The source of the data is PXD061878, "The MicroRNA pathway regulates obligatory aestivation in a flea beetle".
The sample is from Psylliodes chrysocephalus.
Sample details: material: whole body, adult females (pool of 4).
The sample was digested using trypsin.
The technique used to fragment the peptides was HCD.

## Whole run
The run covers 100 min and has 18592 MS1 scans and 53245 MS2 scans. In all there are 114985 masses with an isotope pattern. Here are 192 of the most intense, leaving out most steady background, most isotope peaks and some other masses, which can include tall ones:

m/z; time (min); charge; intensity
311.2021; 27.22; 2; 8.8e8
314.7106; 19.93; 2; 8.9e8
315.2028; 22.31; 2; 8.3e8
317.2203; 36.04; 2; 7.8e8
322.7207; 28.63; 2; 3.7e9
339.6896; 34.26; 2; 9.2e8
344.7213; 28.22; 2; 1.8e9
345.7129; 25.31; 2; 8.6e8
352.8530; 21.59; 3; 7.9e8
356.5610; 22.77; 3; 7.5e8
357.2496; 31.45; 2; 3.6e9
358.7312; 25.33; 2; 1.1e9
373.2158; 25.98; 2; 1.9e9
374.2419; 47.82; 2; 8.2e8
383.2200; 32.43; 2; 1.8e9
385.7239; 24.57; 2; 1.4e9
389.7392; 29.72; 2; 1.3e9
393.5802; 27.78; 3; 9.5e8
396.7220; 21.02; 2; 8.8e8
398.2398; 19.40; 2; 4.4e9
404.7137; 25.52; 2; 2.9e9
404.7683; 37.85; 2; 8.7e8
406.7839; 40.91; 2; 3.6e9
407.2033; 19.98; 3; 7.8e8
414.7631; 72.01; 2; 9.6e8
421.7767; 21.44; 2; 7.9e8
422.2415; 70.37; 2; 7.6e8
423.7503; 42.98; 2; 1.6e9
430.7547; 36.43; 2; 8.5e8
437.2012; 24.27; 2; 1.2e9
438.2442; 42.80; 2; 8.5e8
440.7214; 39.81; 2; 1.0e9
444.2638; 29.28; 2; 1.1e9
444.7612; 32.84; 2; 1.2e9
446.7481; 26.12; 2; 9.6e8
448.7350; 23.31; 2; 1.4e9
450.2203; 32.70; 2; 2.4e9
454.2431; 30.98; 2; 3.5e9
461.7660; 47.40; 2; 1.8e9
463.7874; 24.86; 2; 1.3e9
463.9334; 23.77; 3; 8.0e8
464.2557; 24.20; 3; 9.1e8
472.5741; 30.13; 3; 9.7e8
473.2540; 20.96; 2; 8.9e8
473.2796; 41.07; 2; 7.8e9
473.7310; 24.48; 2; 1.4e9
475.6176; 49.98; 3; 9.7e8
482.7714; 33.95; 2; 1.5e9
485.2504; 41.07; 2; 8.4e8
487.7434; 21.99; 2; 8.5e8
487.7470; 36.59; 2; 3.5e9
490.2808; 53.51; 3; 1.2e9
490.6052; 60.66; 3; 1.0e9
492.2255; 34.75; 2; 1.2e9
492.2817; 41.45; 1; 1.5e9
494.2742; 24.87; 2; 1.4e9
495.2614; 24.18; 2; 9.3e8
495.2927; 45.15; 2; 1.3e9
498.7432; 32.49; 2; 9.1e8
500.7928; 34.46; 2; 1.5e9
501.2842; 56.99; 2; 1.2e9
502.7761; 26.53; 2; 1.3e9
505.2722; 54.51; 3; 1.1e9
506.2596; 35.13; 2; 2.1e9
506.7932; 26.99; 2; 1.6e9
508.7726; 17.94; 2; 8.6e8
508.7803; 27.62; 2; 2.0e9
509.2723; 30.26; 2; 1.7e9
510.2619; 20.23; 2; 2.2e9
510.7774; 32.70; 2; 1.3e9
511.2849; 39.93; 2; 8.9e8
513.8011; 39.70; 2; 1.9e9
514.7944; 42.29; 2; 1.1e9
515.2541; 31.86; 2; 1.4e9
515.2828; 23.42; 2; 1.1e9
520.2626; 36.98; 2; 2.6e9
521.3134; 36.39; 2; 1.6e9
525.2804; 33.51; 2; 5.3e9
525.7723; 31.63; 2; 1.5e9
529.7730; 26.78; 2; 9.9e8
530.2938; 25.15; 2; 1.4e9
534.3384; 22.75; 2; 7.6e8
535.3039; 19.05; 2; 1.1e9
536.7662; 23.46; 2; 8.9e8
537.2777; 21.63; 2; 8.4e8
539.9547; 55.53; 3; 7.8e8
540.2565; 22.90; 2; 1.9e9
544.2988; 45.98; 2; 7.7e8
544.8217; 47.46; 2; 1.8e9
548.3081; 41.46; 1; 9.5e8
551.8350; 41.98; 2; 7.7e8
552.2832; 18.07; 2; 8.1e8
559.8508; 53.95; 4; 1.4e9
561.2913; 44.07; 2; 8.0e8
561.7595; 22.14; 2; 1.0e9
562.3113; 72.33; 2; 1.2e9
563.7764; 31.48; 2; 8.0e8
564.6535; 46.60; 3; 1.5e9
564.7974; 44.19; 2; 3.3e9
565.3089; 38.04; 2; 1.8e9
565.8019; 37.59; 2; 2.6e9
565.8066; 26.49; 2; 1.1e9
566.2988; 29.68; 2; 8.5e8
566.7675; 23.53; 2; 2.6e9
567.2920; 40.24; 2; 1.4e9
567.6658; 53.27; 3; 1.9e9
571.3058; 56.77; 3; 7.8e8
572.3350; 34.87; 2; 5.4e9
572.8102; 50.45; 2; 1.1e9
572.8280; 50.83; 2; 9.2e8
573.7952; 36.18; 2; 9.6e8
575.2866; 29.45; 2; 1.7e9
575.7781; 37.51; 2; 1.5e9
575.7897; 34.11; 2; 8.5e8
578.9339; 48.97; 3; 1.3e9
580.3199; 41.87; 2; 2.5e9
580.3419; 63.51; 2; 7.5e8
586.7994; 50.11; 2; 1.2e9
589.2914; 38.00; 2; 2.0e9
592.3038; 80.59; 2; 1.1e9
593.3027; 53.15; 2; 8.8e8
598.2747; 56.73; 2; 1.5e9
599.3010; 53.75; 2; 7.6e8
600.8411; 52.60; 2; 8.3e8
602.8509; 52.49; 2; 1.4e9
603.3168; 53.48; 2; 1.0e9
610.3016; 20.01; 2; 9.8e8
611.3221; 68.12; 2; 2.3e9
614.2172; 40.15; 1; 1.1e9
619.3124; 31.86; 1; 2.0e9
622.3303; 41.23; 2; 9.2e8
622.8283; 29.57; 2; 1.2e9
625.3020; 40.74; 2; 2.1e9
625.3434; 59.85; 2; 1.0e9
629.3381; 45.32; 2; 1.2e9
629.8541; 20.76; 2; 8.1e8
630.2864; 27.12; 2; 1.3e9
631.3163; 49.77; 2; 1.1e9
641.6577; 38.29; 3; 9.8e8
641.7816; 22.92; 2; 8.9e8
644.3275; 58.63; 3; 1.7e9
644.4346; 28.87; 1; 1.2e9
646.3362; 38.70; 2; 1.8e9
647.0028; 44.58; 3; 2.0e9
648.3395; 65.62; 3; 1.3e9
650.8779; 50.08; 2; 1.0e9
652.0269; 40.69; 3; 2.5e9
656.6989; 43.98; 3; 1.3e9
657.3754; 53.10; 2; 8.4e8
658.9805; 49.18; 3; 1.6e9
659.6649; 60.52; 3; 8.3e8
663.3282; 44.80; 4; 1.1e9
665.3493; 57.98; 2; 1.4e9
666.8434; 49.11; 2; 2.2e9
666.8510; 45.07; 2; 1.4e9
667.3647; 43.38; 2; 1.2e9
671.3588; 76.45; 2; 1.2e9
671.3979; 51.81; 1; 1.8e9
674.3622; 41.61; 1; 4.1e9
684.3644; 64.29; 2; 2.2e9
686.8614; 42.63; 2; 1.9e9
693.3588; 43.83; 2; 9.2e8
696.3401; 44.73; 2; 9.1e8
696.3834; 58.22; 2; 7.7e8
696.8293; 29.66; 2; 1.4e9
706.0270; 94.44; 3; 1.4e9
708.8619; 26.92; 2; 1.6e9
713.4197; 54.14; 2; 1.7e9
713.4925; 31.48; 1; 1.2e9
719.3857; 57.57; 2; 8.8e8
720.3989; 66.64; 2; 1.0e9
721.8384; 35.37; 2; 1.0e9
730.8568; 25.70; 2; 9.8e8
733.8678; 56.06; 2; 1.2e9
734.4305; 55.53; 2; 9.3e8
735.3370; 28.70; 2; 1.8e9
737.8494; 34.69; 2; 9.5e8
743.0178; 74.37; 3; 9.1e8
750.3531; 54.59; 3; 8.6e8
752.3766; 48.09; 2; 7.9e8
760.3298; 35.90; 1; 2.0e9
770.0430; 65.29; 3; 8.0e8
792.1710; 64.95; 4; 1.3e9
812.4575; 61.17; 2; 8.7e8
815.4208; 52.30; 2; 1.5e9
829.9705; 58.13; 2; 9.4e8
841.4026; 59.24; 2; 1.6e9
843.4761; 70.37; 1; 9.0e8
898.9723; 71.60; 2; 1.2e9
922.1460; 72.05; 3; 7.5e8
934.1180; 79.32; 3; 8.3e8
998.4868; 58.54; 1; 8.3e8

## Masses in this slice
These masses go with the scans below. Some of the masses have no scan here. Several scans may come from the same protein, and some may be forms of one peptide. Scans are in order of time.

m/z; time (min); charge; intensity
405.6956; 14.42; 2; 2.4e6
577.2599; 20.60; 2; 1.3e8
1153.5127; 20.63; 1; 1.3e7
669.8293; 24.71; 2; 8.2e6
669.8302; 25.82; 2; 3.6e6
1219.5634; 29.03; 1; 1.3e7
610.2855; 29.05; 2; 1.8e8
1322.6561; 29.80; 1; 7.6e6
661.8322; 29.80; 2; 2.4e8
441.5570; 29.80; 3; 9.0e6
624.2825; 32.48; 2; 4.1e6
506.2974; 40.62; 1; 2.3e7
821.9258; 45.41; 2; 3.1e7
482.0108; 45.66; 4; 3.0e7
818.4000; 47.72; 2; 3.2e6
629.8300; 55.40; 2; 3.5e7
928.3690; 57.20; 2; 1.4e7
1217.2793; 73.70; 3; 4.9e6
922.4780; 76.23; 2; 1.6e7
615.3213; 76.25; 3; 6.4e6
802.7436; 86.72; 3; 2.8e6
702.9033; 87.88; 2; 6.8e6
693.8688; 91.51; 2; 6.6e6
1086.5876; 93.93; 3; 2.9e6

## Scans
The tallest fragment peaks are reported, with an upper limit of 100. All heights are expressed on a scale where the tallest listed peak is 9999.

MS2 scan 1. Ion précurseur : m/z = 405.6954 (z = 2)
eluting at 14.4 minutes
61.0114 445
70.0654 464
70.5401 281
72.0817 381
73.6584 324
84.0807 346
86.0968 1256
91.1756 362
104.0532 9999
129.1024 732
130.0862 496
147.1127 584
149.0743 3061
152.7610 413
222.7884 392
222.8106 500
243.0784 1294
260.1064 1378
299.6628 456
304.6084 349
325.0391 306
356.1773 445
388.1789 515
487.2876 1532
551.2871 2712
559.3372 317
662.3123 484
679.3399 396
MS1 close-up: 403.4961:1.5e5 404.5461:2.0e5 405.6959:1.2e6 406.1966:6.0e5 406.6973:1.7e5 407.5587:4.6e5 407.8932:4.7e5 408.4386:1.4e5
Match: MQGM(+15.99)SIK (95%)
Protein: Cytochrome c oxidase subunit NDUFA4 (PSYICH_LOCUS13313, A0A9P0GJA9)
Peaks accounted for:
mz,ion
147.1127,y1
551.2871,y5
679.3399,y6
260.1064,b2
129.1024,y1-H2O
130.0862,y1-NH3
487.2876,y5-CH4SO
662.3123,y6-NH3
243.0784,b2-NH3
84.0807,immonium K-NH3
86.0968,immonium L/I
104.0532,immonium M

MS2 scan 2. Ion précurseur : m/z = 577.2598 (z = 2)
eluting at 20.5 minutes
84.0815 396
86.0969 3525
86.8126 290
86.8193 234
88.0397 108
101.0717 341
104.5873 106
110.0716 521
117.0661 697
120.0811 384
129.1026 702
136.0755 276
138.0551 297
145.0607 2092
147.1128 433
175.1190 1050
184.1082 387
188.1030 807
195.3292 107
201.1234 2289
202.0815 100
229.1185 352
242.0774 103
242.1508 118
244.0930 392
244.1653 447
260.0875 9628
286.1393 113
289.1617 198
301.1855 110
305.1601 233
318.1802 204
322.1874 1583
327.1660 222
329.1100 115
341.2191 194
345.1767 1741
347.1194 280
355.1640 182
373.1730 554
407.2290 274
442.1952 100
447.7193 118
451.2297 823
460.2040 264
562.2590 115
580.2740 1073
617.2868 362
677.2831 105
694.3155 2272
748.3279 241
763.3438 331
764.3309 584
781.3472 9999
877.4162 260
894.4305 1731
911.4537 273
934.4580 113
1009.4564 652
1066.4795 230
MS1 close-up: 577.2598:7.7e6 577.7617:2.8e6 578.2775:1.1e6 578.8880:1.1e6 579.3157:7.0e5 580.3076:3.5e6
Match: SGDISNEEFR (99%)
Protein: Cytochrome c oxidase subunit NDUFA4 (PSYICH_LOCUS13313, A0A9P0GJA9)
Peaks accounted for:
mz,ion
175.1190,y1
322.1874,y2
451.2297,y3
580.2740,y4
694.3155,y5
781.3472,y6
894.4305,y7
447.7193,y7²⁺
1009.4564,y8
1066.4795,y9
145.0607,b2
260.0875,b3
373.1730,b4
460.2040,b5
305.1601,y2-NH3
562.2590,y4-H2O
677.2831,y5-NH3
763.3438,y6-H2O
242.0774,b3-H2O
355.1640,b4-H2O
442.1952,b5-H2O
117.0661,a2
345.1767,a4
201.1234,IS internal
202.0815,SN internal
229.1185,DI internal
244.0930,NE internal
286.1393,GDI internal
86.0969,immonium L/I
88.0397,immonium D
120.0811,immonium F

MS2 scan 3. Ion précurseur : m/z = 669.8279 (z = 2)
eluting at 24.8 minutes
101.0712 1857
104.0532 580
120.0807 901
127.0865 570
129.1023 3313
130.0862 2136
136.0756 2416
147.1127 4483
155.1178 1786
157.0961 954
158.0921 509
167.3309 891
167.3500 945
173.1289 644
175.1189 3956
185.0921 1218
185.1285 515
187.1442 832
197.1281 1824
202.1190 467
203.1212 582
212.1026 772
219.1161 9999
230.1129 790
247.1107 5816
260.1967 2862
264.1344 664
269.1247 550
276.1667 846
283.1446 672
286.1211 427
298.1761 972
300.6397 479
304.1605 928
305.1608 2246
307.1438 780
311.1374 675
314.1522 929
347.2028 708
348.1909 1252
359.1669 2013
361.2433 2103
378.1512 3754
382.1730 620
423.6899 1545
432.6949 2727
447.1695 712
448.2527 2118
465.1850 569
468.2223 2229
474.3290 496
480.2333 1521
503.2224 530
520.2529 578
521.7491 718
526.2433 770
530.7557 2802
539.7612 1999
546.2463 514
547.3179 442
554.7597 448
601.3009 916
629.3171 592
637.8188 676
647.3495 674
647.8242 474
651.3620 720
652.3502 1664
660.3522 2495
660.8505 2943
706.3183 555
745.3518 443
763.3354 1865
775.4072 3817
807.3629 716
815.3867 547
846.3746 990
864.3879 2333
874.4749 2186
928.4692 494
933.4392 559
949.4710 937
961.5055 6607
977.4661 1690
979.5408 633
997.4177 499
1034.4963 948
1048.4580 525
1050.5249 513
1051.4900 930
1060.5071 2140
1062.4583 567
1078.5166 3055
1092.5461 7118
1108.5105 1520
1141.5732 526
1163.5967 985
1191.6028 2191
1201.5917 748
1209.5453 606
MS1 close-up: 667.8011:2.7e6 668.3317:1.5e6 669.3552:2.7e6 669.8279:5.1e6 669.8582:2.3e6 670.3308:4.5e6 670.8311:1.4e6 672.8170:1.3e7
Match: M(+15.99)VMSVNNVTATR (99%)
Protein: Fatty acid-binding protein, muscle (PSYICH_LOCUS9855, A0A9P0D148)
Peaks accounted for:
mz,ion
175.1189,y1
276.1667,y2
347.2028,y3
448.2527,y4
547.3179,y5
775.4072,y7
874.4749,y8
961.5055,y9
1092.5461,y10
247.1107,b2
378.1512,b3
465.1850,b4
158.0921,y1-NH3
314.1522,b3-CH4SO
447.1695,b4-H2O
546.2463,b5-H2O
219.1161,a2
104.0532,immonium M
Probably co-isolated: RSDSGPYTLTIK, charge 2, m/z 669.35; its peaks: y1 147.1127, y2 260.1967, b3 359.1669, y3 361.2433, y4 474.3290, b5 503.2224, b7 763.3354, b8 864.3879, b9 977.4661, y9 979.5408, b10 1078.5166, b11 1191.6028

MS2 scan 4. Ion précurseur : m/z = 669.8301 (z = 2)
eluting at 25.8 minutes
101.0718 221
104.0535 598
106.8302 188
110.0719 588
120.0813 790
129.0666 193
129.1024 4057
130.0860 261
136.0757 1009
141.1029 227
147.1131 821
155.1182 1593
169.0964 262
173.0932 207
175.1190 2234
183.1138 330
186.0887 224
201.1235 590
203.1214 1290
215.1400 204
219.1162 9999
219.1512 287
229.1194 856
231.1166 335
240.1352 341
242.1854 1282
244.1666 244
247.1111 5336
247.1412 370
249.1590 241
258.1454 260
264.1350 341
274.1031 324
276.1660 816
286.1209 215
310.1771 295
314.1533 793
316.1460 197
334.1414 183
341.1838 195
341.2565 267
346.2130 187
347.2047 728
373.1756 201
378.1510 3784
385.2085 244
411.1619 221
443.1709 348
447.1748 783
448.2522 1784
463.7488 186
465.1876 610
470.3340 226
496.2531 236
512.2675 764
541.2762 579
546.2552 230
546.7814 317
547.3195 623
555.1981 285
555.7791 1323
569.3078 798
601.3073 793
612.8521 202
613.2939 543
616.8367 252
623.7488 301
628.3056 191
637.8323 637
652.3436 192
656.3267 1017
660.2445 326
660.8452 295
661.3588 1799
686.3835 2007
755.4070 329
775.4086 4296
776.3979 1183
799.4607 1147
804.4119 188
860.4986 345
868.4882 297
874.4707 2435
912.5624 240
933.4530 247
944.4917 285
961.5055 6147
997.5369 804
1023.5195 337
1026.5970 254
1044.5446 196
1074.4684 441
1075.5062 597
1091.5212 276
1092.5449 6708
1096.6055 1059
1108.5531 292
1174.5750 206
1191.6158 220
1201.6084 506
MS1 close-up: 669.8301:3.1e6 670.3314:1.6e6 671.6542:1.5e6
Same precursor as scan 3. Recurring here: scan 3's y2, y3, y4, y5, y7, y8, y9 and y10.
Match: M(+15.99)VMSVNNVTATR (99%)
Protein: Fatty acid-binding protein, muscle (PSYICH_LOCUS9855, A0A9P0D148)
Peaks accounted for:
mz,ion
175.1190,y1
276.1660,y2
347.2047,y3
448.2522,y4
547.3195,y5
661.3588,y6
775.4086,y7
874.4707,y8
961.5055,y9
1092.5449,y10
546.7814,y10²⁺
1191.6158,y11
247.1111,b2
378.1510,b3
465.1876,b4
183.1138,b2-CH4SO
314.1533,b3-CH4SO
447.1748,b4-H2O
219.1162,a2
637.8323,precursor-CH4SO²⁺
173.0932,TA internal
201.1235,VT internal
203.1214,VM-CO internal
231.1166,VM internal
104.0535,immonium M

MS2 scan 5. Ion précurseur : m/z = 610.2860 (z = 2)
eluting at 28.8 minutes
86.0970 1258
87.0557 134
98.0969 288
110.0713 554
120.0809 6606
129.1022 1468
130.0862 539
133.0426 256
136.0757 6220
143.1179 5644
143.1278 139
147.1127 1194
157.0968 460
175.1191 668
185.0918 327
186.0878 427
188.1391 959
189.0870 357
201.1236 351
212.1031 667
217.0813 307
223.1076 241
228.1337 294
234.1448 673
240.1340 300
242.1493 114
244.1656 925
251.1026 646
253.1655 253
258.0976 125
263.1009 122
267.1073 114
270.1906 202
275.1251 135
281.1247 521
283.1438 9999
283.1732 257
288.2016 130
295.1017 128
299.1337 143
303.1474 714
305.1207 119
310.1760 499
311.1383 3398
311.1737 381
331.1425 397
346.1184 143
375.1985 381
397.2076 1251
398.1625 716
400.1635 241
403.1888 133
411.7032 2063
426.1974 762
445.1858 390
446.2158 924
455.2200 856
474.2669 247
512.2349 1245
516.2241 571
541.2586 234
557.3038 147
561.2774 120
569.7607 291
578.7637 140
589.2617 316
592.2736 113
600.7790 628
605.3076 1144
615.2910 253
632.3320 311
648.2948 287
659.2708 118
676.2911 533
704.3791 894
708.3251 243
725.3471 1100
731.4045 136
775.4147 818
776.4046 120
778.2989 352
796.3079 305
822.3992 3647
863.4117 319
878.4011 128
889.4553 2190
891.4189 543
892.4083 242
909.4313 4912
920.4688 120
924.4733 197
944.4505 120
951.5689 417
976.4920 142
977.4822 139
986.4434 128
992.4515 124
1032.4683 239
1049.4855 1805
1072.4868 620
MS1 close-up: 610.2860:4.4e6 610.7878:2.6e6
Match: FYSPNVDYSK (99%)
Protein: Cytochrome c oxidase subunit NDUFA4 (PSYICH_LOCUS13313, A0A9P0GJA9)
Peaks accounted for:
mz,ion
147.1127,y1
234.1448,y2
397.2076,y3
512.2349,y4
725.3471,y6
822.3992,y7
411.7032,y7²⁺
909.4313,y8
455.2200,y8²⁺
1072.4868,y9
311.1383,b2
129.1022,y1-H2O
130.0862,y1-NH3
403.1888,y7-NH3²⁺
891.4189,y8-H2O
892.4083,y8-NH3
446.2158,y8-H2O²⁺
283.1438,a2
157.0968,SP-CO internal
185.0918,SP internal
212.1031,PN internal
223.1076,YS-CO internal
251.1026,YS internal
281.1247,SPN-H2O internal
299.1337,SPN internal
311.1737,PNV internal
426.1974,PNVD internal
589.2617,PNVDY internal
676.2911,PNVDYS internal
87.0557,immonium N
120.0809,immonium F
136.0757,immonium Y

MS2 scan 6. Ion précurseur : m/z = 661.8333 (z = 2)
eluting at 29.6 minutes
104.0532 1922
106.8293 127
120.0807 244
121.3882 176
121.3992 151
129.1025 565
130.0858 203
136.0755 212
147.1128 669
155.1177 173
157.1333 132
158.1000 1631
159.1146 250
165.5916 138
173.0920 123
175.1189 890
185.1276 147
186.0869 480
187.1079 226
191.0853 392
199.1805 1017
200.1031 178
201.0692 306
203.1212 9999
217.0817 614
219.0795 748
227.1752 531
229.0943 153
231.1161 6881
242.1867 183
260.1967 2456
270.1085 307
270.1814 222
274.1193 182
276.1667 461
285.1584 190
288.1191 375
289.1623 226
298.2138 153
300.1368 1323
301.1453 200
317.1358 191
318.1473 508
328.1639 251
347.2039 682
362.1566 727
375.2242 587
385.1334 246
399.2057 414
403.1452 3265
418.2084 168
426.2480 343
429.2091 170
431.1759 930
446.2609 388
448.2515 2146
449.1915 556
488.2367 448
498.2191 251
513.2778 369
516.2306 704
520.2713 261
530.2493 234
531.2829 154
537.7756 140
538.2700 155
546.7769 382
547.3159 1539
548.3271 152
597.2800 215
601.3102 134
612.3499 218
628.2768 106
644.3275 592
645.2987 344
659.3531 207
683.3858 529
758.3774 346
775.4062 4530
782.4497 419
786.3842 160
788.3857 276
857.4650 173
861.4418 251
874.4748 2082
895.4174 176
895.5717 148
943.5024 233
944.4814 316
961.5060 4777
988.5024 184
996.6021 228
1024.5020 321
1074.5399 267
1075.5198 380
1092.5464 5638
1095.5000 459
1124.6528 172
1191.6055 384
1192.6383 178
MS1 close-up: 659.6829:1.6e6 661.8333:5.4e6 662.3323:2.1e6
Relative to scan 3, this peptide measures about 15.99 Da lighter. Recurring here: scan 3's y2, y3, y4, y5, y7, y8, y9 and y10. Moved by the same mass: that scan's b2 to 231.1161, b3 to 362.1566, b4 to 449.1915.
Match: MVMSVNNVTATR (99%)
Protein: Fatty acid-binding protein, muscle (PSYICH_LOCUS9855, A0A9P0D148)
Peaks accounted for:
mz,ion
175.1189,y1
276.1667,y2
347.2039,y3
448.2515,y4
547.3159,y5
775.4062,y7
874.4748,y8
961.5060,y9
1092.5464,y10
546.7769,y10²⁺
1191.6055,y11
231.1161,b2
362.1566,b3
449.1915,b4
758.3774,y7-NH3
943.5024,y9-H2O
944.4814,y9-NH3
1074.5399,y10-H2O
1075.5198,y10-NH3
537.7756,y10-H2O²⁺
431.1759,b4-H2O
530.2493,b5-H2O
203.1212,a2
159.1146,SV-CO internal
173.0920,TA internal
187.1079,SV internal
191.0853,MS-CO internal
201.0692,MS-H2O internal
219.0795,MS internal
229.0943,NN internal
300.1368,VMS-H2O internal
318.1473,VMS internal
104.0532,immonium M
Probably co-isolated: AQQTLVAVSPPGR, charge 2, m/z 662.37; its peaks: b2 200.1031, b3 328.1639, y4 426.2480, b4 429.2091, y5 513.2778, y6 612.3499, y7 683.3858, y8 782.4497

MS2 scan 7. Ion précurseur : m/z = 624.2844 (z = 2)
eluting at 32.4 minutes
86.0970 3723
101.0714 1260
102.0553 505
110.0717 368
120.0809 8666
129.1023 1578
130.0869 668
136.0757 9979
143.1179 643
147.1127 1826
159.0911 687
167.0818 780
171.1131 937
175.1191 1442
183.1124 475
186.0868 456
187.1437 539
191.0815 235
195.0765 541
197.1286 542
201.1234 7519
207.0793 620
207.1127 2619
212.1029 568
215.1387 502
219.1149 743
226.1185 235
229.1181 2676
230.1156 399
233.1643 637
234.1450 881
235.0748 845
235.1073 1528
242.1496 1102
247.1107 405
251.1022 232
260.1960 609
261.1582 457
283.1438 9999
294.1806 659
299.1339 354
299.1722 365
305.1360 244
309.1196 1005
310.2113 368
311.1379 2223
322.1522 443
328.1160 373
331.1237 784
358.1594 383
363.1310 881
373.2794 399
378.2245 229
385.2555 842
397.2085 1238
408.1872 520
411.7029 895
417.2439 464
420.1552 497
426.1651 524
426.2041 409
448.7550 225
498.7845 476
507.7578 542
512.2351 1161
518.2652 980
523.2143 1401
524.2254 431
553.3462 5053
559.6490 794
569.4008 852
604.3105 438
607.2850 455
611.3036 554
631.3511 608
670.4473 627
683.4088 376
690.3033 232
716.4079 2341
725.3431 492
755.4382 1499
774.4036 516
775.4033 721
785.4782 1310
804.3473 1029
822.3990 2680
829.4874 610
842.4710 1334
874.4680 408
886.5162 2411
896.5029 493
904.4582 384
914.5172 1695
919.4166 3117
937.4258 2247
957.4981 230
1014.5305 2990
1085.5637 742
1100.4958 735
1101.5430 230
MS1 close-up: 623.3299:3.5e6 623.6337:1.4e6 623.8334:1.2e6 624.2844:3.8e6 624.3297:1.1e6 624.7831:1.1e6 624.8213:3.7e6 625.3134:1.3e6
Compared with scan 5, this peptide measures about 28.00 Da heavier. The peaks in common include that scan's b2, y1, y2, y3, y4, y6, y7 and y7²⁺. Shifted by that mass: scan 5's y8 to 937.4258, y9 to 1100.4958.
Match: FYS(+27.99)PNVDYSK (90%)
Protein: Cytochrome c oxidase subunit NDUFA4 (PSYICH_LOCUS13313, A0A9P0GJA9)
Peaks accounted for:
mz,ion
147.1127,y1
234.1450,y2
397.2085,y3
512.2351,y4
611.3036,y5
725.3431,y6
822.3990,y7
411.7029,y7²⁺
937.4258,y8
1100.4958,y9
311.1379,b2
426.1651,b3
523.2143,b4
129.1023,y1-H2O
130.0869,y1-NH3
919.4166,y8-H2O
283.1438,a2
120.0809,immonium F
136.0757,immonium Y

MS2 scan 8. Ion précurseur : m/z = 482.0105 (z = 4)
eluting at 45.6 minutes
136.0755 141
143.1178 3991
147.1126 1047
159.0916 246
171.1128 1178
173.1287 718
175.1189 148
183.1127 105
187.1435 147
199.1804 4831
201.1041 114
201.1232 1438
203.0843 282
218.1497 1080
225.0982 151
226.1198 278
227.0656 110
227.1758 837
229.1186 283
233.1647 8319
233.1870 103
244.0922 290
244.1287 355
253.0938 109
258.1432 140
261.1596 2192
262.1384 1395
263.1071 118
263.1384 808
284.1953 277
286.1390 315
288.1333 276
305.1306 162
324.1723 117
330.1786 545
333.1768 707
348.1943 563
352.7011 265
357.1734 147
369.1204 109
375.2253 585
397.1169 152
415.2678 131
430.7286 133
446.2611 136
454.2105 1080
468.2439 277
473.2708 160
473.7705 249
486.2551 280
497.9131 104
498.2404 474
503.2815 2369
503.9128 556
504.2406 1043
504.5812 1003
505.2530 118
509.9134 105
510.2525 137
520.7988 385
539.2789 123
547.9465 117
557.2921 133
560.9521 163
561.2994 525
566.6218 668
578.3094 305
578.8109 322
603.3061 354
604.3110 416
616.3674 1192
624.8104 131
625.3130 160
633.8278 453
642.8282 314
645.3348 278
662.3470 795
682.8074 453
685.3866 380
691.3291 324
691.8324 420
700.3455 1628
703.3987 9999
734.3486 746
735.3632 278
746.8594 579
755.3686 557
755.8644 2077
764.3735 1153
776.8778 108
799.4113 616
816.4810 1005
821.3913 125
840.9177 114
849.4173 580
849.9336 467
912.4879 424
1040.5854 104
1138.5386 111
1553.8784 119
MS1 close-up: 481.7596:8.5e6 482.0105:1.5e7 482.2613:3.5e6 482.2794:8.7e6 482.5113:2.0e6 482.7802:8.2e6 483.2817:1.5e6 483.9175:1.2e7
Match: LIGLQDEDKLHTWIDK with an M+1 precursor (99%)
Protein: Thioredoxin domain-containing protein (PSYICH_LOCUS1583, A0A9P0G7Z7)
Peaks accounted for:
mz,ion
147.1126,y1
262.1384,y2
375.2253,y3
561.2994,y4
662.3470,y5
799.4113,y6
912.4879,y7
1040.5854,y8
520.7988,y8²⁺
578.3094,y9²⁺
642.8282,y10²⁺
700.3455,y11²⁺
764.3735,y12²⁺
509.9134,y12³⁺
849.4173,y14²⁺
566.6218,y14³⁺
604.3110,y15³⁺
227.1758,b2
284.1953,b3
244.1287,y2-H2O
645.3348,y5-NH3
633.8278,y10-H2O²⁺
691.3291,y11-H2O²⁺
691.8324,y11-NH3²⁺
755.3686,y12-H2O²⁺
755.8644,y12-NH3²⁺
840.9177,y14-NH3²⁺
199.1804,a2
357.1734,LQD internal
486.2551,EDKL internal
159.0916,immonium W
510.2525,y12³⁺ iso1
578.8109,y9²⁺ iso1

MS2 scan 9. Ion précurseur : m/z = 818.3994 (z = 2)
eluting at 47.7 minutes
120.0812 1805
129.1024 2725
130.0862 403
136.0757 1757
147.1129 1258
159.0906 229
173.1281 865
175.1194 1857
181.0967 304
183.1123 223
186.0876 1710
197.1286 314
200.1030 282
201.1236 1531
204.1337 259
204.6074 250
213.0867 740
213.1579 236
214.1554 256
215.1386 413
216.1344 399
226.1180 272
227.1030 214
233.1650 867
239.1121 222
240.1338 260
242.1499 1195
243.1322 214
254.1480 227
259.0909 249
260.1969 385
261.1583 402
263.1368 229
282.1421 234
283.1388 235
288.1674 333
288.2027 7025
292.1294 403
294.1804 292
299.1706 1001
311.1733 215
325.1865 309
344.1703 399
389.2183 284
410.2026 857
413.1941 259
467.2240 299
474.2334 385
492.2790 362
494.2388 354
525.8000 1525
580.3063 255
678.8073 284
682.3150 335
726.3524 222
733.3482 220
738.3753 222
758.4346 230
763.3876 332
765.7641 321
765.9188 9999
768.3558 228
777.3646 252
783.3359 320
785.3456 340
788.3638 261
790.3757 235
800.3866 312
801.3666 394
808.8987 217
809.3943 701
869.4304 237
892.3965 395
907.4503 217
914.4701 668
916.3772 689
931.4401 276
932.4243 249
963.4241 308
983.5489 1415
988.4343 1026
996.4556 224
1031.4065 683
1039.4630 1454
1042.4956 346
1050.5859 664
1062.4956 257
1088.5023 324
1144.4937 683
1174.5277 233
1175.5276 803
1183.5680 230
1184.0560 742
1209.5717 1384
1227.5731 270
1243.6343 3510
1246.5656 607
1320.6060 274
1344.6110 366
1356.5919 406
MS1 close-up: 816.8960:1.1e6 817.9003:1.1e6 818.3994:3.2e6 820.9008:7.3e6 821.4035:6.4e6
Match: ANLQGLFDNNSDLSK (90%)
Protein: Uncharacterized protein (PSYICH_LOCUS670, A0A9P0CHR3)
Peaks accounted for:
mz,ion
147.1129,y1
777.3646,y7
892.3965,y8
1039.4630,y9
1209.5717,y11
186.0876,b2
299.1706,b3
1174.5277,b11
129.1024,y1-H2O
130.0862,y1-NH3
216.1344,y2-H2O
1320.6060,y12-NH3
282.1421,b3-NH3
410.2026,b4-NH3
467.2240,b5-NH3
580.3063,b6-NH3
809.3943,precursor-H2O²⁺
120.0812,immonium F

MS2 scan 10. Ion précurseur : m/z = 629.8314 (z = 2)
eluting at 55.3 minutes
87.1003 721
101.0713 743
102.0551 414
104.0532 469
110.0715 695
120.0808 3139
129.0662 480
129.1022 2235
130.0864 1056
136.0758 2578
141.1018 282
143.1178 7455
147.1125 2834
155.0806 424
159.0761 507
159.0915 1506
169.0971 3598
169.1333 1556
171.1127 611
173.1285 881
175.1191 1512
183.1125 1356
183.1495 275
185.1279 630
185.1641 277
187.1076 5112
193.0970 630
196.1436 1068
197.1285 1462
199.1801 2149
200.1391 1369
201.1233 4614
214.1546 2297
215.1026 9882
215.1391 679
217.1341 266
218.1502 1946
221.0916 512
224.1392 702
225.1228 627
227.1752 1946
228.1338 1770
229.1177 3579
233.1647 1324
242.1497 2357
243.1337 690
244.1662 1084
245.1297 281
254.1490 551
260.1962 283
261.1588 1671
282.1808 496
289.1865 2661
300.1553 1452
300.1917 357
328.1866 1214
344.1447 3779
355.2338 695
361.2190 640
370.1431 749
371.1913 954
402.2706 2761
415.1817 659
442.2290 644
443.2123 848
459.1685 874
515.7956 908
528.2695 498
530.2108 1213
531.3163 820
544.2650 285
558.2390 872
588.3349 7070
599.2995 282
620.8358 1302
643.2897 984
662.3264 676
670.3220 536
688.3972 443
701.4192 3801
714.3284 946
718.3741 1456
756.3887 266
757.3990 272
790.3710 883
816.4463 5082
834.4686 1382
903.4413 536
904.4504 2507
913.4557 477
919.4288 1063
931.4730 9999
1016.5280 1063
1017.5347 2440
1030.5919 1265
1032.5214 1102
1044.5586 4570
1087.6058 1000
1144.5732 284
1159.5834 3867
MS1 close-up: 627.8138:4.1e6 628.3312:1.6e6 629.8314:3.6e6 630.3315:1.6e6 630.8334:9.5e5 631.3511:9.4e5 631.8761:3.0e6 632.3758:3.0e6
Match: VDIDDLGELAAK (99%)
Protein: Thioredoxin domain-containing protein (PSYICH_LOCUS1583, A0A9P0G7Z7)
Peaks accounted for:
mz,ion
147.1125,y1
218.1502,y2
289.1865,y3
402.2706,y4
531.3163,y5
588.3349,y6
701.4192,y7
816.4463,y8
931.4730,y9
1044.5586,y10
1159.5834,y11
215.1026,b2
328.1866,b3
443.2123,b4
558.2390,b5
129.1022,y1-H2O
130.0864,y1-NH3
200.1391,y2-H2O
201.1233,y2-NH3
913.4557,y9-H2O
187.1076,a2
300.1917,a3
143.1178,LG-CO internal
171.1127,LG internal
185.1279,LA internal
215.1391,EL-CO internal
225.1228,EL-H2O internal
229.1177,DI internal
243.1337,EL internal
300.1553,LGE internal
344.1447,DID internal
371.1913,GELA internal
415.1817,DLGE internal
459.1685,DIDD internal
102.0551,immonium E

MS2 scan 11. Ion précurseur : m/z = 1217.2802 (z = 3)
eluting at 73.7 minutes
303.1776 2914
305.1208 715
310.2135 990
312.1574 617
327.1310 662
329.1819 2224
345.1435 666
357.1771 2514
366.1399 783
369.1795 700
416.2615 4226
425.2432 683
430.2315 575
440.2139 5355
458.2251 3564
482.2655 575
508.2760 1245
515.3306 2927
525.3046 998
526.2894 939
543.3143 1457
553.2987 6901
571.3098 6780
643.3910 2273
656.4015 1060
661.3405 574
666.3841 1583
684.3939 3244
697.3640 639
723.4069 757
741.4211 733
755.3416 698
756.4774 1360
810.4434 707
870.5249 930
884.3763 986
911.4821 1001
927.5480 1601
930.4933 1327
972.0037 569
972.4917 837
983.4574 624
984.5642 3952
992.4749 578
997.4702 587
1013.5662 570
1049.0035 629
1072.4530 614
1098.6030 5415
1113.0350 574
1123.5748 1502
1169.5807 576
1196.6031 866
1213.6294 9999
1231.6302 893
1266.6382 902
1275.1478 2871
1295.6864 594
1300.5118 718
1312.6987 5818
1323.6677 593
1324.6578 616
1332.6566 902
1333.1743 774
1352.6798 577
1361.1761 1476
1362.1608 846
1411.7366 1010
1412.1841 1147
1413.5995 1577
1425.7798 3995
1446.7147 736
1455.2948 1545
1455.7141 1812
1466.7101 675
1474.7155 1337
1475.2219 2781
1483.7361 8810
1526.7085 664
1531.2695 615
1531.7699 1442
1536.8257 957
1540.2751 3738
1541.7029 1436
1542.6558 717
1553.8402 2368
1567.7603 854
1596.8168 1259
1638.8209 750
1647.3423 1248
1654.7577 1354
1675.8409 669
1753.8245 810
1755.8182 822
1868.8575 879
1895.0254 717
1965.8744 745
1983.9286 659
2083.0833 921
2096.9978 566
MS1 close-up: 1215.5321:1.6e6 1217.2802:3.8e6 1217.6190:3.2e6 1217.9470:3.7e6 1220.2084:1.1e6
Match: unidentified

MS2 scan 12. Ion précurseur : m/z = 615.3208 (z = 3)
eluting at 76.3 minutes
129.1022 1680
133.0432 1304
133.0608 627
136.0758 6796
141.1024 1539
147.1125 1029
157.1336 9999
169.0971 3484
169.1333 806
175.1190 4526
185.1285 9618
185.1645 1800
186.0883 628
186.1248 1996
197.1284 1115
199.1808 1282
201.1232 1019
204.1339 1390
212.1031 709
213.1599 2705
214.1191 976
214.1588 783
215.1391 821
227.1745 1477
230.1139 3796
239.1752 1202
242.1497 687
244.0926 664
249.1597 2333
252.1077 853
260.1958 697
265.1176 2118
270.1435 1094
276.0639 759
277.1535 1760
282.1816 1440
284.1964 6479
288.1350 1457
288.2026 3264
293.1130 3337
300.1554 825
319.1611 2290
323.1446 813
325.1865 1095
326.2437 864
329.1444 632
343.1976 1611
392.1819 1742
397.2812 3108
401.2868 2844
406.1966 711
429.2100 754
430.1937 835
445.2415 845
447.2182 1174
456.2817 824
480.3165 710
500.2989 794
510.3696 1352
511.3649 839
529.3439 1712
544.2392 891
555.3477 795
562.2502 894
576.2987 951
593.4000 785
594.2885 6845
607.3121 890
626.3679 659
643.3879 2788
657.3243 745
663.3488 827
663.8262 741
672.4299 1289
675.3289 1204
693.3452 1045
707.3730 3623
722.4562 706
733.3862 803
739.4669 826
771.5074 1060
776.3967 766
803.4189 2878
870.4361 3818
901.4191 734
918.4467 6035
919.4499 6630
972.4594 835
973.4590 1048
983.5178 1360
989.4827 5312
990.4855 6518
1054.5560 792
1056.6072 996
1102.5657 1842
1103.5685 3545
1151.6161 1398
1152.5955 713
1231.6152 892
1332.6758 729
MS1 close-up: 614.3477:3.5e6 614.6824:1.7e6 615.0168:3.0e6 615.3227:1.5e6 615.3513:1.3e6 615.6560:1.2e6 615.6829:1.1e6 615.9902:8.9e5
Match: YEVSTIPALYIFQDGK (99%)
Protein: Thioredoxin domain-containing protein (PSYICH_LOCUS1583, A0A9P0G7Z7)
Peaks accounted for:
mz,ion
147.1125,y1
204.1339,y2
319.1611,y3
447.2182,y4
594.2885,y5
707.3730,y6
870.4361,y7
983.5178,y8
1054.5560,y9
1151.6161,y10
293.1130,b2
392.1819,b3
693.3452,b6
129.1022,y1-H2O
186.1248,y2-H2O
429.2100,y4-H2O
430.1937,y4-NH3
562.2502,b5-H2O
675.3289,b6-H2O
265.1176,a2
282.1816,IPA internal
445.2415,PALY internal
136.0758,immonium Y
Probably co-isolated: ALVLLTQLADC(+57.02)NQLLR, charge 3, m/z 614.35; its peaks: y1 175.1190, b2 185.1285, b3 284.1964, y2 288.2026, b4 397.2812, y3 401.2868, y4 529.3439, y5 643.3879, b7 739.4669, y6 803.4189, y7 918.4467, y8 989.4827, y9 1102.5657

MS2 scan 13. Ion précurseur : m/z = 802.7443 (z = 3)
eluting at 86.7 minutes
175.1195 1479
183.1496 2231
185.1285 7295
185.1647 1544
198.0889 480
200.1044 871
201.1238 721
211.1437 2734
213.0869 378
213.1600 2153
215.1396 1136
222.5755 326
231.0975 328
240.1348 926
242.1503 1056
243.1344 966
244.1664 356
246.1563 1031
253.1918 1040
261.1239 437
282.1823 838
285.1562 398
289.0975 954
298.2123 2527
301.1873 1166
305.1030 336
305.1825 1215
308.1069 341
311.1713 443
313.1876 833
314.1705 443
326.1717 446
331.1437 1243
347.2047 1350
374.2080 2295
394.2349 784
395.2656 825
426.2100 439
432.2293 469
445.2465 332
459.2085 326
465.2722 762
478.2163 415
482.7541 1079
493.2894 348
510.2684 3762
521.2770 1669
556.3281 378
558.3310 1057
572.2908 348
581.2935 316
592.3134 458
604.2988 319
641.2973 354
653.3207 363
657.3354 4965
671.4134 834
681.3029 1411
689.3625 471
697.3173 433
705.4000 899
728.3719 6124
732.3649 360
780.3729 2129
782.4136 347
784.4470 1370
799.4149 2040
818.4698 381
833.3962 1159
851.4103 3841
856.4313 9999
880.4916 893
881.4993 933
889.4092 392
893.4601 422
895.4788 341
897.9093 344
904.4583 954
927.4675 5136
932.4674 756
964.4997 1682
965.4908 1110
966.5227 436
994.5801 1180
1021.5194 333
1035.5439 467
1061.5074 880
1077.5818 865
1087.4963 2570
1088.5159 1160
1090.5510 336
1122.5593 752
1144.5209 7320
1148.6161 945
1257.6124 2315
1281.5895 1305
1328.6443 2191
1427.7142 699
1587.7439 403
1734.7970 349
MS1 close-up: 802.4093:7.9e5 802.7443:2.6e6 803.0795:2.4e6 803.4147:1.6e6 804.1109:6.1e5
Match: ALIPLYFC(+57.02)VALGC(+57.02)AGAAFYTAR with an M+1 precursor (99%)
Protein: Cytochrome c oxidase subunit NDUFA4 (PSYICH_LOCUS13313, A0A9P0GJA9)
Peaks accounted for:
mz,ion
175.1195,y1
246.1563,y2
347.2047,y3
510.2684,y4
657.3354,y5
728.3719,y6
799.4149,y7
856.4313,y8
927.4675,y9
1087.4963,y10
1144.5209,y11
1257.6124,y12
1328.6443,y13
1427.7142,y14
1587.7439,y15
1734.7970,y16
185.1285,b2
298.2123,b3
395.2656,b4
671.4134,b6
1077.5818,b9
1148.6161,b10
183.1496,IP-CO internal
200.1044,AGA internal
211.1437,IP internal
242.1503,ALG internal
289.0975,GC(+57.02)A internal
308.1069,FC(+57.02) internal
331.1437,C(+57.02)VA internal
374.2080,PLY internal
521.2770,PLYF internal
681.3029,PLYFC(+57.02) internal
780.3729,PLYFC(+57.02)V internal

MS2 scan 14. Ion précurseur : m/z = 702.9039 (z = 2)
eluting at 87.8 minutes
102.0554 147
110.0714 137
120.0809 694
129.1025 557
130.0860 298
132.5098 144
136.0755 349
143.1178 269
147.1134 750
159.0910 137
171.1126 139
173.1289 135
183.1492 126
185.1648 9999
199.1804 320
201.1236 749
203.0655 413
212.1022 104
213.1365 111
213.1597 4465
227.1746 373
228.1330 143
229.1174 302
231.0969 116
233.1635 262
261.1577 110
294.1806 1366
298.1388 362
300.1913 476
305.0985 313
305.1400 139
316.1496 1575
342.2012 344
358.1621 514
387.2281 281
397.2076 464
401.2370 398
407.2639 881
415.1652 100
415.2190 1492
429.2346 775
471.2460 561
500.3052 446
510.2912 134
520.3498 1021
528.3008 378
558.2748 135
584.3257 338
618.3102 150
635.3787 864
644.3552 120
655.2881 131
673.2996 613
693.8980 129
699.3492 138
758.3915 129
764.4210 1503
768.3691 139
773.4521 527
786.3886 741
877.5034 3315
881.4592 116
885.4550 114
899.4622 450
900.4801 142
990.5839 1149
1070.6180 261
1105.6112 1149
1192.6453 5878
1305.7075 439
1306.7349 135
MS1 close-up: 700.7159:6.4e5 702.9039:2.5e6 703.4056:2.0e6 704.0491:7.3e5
Match: VLSDILEDLLFK (99%)
Protein: Uncharacterized protein (PSYICH_LOCUS670, A0A9P0CHR3)
Peaks accounted for:
mz,ion
147.1134,y1
294.1806,y2
407.2639,y3
520.3498,y4
635.3787,y5
764.4210,y6
877.5034,y7
990.5839,y8
1105.6112,y9
1192.6453,y10
213.1597,b2
300.1913,b3
415.2190,b4
528.3008,b5
885.4550,b8
129.1025,y1-H2O
130.0860,y1-NH3
644.3552,y11-H2O²⁺
397.2076,b4-H2O
510.2912,b5-H2O
185.1648,a2
500.3052,a5
693.8980,precursor-H2O²⁺
173.1289,LS-CO internal
199.1804,IL-CO internal
201.1236,LS internal
203.0655,SD internal
227.1746,IL internal
229.1174,DI internal
233.1635,LF-CO internal
261.1577,LF internal
298.1388,LSD-H2O internal
316.1496,LSD internal
342.2012,DIL internal
358.1621,LED internal
429.2346,LSDI internal
471.2460,DILE internal
102.0554,immonium E
120.0809,immonium F

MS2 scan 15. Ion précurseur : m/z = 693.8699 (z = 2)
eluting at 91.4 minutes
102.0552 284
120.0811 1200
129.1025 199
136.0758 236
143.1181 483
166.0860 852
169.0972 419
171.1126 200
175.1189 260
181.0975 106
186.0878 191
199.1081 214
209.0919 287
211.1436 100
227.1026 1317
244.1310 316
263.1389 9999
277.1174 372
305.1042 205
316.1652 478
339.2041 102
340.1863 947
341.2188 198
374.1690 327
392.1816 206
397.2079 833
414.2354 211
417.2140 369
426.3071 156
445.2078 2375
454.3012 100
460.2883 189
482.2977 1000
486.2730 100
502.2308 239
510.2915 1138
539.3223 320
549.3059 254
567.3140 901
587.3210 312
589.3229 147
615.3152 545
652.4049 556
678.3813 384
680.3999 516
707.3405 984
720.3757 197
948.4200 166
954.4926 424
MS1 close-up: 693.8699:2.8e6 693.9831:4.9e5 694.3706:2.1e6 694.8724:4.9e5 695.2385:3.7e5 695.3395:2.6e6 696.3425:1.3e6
Match: GIPELGLPAFEPF (99%)
Protein: Uncharacterized protein (PSYICH_LOCUS670, A0A9P0CHR3)
Peaks accounted for:
mz,ion
166.0860,y1
263.1389,y2
392.1816,y3
707.3405,y6
171.1126,b2
397.2079,b4
510.2915,b5
567.3140,b6
680.3999,b7
374.1690,y3-H2O
549.3059,b6-H2O
143.1181,a2
482.2977,a5
539.3223,a6
652.4049,a7
169.0972,PA internal
199.1081,PE-CO internal
209.0919,PE-H2O internal
211.1436,IP internal
227.1026,PE internal
277.1174,FE internal
316.1652,PAF internal
339.2041,GLPA internal
340.1863,IPE internal
445.2078,PAFE internal
102.0552,immonium E
120.0811,immonium F

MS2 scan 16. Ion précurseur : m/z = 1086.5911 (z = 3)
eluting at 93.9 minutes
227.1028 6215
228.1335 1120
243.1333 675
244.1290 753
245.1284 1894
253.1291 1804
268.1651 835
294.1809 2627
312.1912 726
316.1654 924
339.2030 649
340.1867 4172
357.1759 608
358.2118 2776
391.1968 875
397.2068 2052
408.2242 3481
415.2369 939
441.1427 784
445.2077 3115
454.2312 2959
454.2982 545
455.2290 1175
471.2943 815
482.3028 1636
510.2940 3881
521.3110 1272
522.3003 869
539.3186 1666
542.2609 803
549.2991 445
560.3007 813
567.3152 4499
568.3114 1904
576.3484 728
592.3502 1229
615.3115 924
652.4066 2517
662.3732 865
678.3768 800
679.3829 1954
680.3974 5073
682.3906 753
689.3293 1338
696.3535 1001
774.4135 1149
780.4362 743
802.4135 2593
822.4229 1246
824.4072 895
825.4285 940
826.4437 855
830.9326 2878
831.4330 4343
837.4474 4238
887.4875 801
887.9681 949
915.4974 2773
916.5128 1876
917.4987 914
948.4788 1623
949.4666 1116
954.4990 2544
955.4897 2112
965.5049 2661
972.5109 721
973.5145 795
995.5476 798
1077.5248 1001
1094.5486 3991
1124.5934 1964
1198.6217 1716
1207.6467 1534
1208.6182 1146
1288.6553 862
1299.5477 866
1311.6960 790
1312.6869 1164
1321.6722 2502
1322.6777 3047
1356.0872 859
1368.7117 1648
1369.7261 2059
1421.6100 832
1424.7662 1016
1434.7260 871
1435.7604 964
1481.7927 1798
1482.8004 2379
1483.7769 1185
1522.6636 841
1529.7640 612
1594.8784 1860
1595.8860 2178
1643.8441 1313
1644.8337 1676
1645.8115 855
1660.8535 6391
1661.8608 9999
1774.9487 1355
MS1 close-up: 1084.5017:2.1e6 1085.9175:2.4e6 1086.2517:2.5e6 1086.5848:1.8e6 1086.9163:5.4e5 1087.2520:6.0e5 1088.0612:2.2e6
Match: GIPELGLPAFEPFIIPEINLEQGTSALNFK with an M+3 precursor (95%)
Protein: Uncharacterized protein (PSYICH_LOCUS670, A0A9P0CHR3)
Peaks accounted for:
mz,ion
294.1809,y2
408.2242,y3
521.3110,y4
592.3502,y5
679.3829,y6
340.1867,y6²⁺
780.4362,y7
837.4474,y8
965.5049,y9
1094.5486,y10
1207.6467,y11
1321.6722,y12
1660.8535,y15
830.9326,y15²⁺
887.4875,y16²⁺
268.1651,b3
397.2068,b4
510.2940,b5
567.3152,b6
680.3974,b7
995.5476,b10
1124.5934,b11
1368.7117,b13
1481.7927,b14
1594.8784,b15
391.1968,y3-NH3
948.4788,y9-NH3
1077.5248,y10-NH3
1643.8441,y15-NH3
822.4229,y15-NH3²⁺
549.2991,b6-H2O
539.3186,a6
652.4066,a7
227.1028,PE internal
228.1335,IN internal
243.1333,EL internal
245.1284,PF internal
316.1654,PAF internal
339.2030,GLPA internal
357.1759,EIN internal
358.2118,PFI internal
445.2077,PAFE internal
454.2312,PEIN internal
471.2943,PFII internal
542.2609,PAFEP internal
689.3293,PAFEPF internal
696.3535,PEINLE internal
831.4330,y15²⁺ iso1
1322.6777,y12 iso1
1369.7261,b13 iso1
1482.8004,b14 iso1
1595.8860,b15 iso1
1644.8337,y15-NH3 iso1
1661.8608,y15 iso1

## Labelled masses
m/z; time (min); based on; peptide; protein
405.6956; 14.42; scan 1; MQGM(+15.99)SIK; Cytochrome c oxidase subunit NDUFA4 (A0A9P0GJA9)
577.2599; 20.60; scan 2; SGDISNEEFR; Cytochrome c oxidase subunit NDUFA4 (A0A9P0GJA9)
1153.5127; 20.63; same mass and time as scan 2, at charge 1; SGDISNEEFR; Cytochrome c oxidase subunit NDUFA4 (A0A9P0GJA9)
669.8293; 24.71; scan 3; M(+15.99)VMSVNNVTATR; Fatty acid-binding protein, muscle (A0A9P0D148)
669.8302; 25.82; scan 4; M(+15.99)VMSVNNVTATR; Fatty acid-binding protein, muscle (A0A9P0D148)
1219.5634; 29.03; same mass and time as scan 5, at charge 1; FYSPNVDYSK; Cytochrome c oxidase subunit NDUFA4 (A0A9P0GJA9)
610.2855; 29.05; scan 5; FYSPNVDYSK; Cytochrome c oxidase subunit NDUFA4 (A0A9P0GJA9)
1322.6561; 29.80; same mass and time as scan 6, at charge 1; MVMSVNNVTATR; Fatty acid-binding protein, muscle (A0A9P0D148)
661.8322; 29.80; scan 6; MVMSVNNVTATR; Fatty acid-binding protein, muscle (A0A9P0D148)
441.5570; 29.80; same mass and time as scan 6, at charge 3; MVMSVNNVTATR; Fatty acid-binding protein, muscle (A0A9P0D148)
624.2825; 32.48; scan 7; FYS(+27.99)PNVDYSK; Cytochrome c oxidase subunit NDUFA4 (A0A9P0GJA9)
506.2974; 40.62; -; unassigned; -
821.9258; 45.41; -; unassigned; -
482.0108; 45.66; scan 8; LIGLQDEDKLHTWIDK with an M+1 precursor; Thioredoxin domain-containing protein (A0A9P0G7Z7)
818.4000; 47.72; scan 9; ANLQGLFDNNSDLSK; Uncharacterized protein (A0A9P0CHR3)
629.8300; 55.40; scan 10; VDIDDLGELAAK; Thioredoxin domain-containing protein (A0A9P0G7Z7)
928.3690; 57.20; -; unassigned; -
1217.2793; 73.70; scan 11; unassigned; -
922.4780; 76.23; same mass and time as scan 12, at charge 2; YEVSTIPALYIFQDGK; Thioredoxin domain-containing protein (A0A9P0G7Z7)
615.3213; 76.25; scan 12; YEVSTIPALYIFQDGK; Thioredoxin domain-containing protein (A0A9P0G7Z7)
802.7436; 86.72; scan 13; ALIPLYFC(+57.02)VALGC(+57.02)AGAAFYTAR with an M+1 precursor; Cytochrome c oxidase subunit NDUFA4 (A0A9P0GJA9)
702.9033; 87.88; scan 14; VLSDILEDLLFK; Uncharacterized protein (A0A9P0CHR3)
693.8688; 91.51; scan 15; GIPELGLPAFEPF; Uncharacterized protein (A0A9P0CHR3)
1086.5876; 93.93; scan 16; GIPELGLPAFEPFIIPEINLEQGTSALNFK with an M+3 precursor; Uncharacterized protein (A0A9P0CHR3)

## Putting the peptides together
- Scans 1, 2, 5, 7 and 13: 4 peptides of Cytochrome c oxidase subunit NDUFA4 (PSYICH_LOCUS13313, A0A9P0GJA9). These scans cover residues 1-7, 14-35, 48-57 and 63-72 of its 80 residues.
- Scans 8, 10 and 12: 3 peptides of Thioredoxin domain-containing protein (PSYICH_LOCUS1583, A0A9P0G7Z7). These scans cover residues 85-112 and 117-132 of its 136 residues.
- Scans 9, 14, 15 and 16: 4 peptides of Uncharacterized protein (PSYICH_LOCUS670, A0A9P0CHR3). These scans cover residues 89-118, 221-235 and 259-270 of its 286 residues.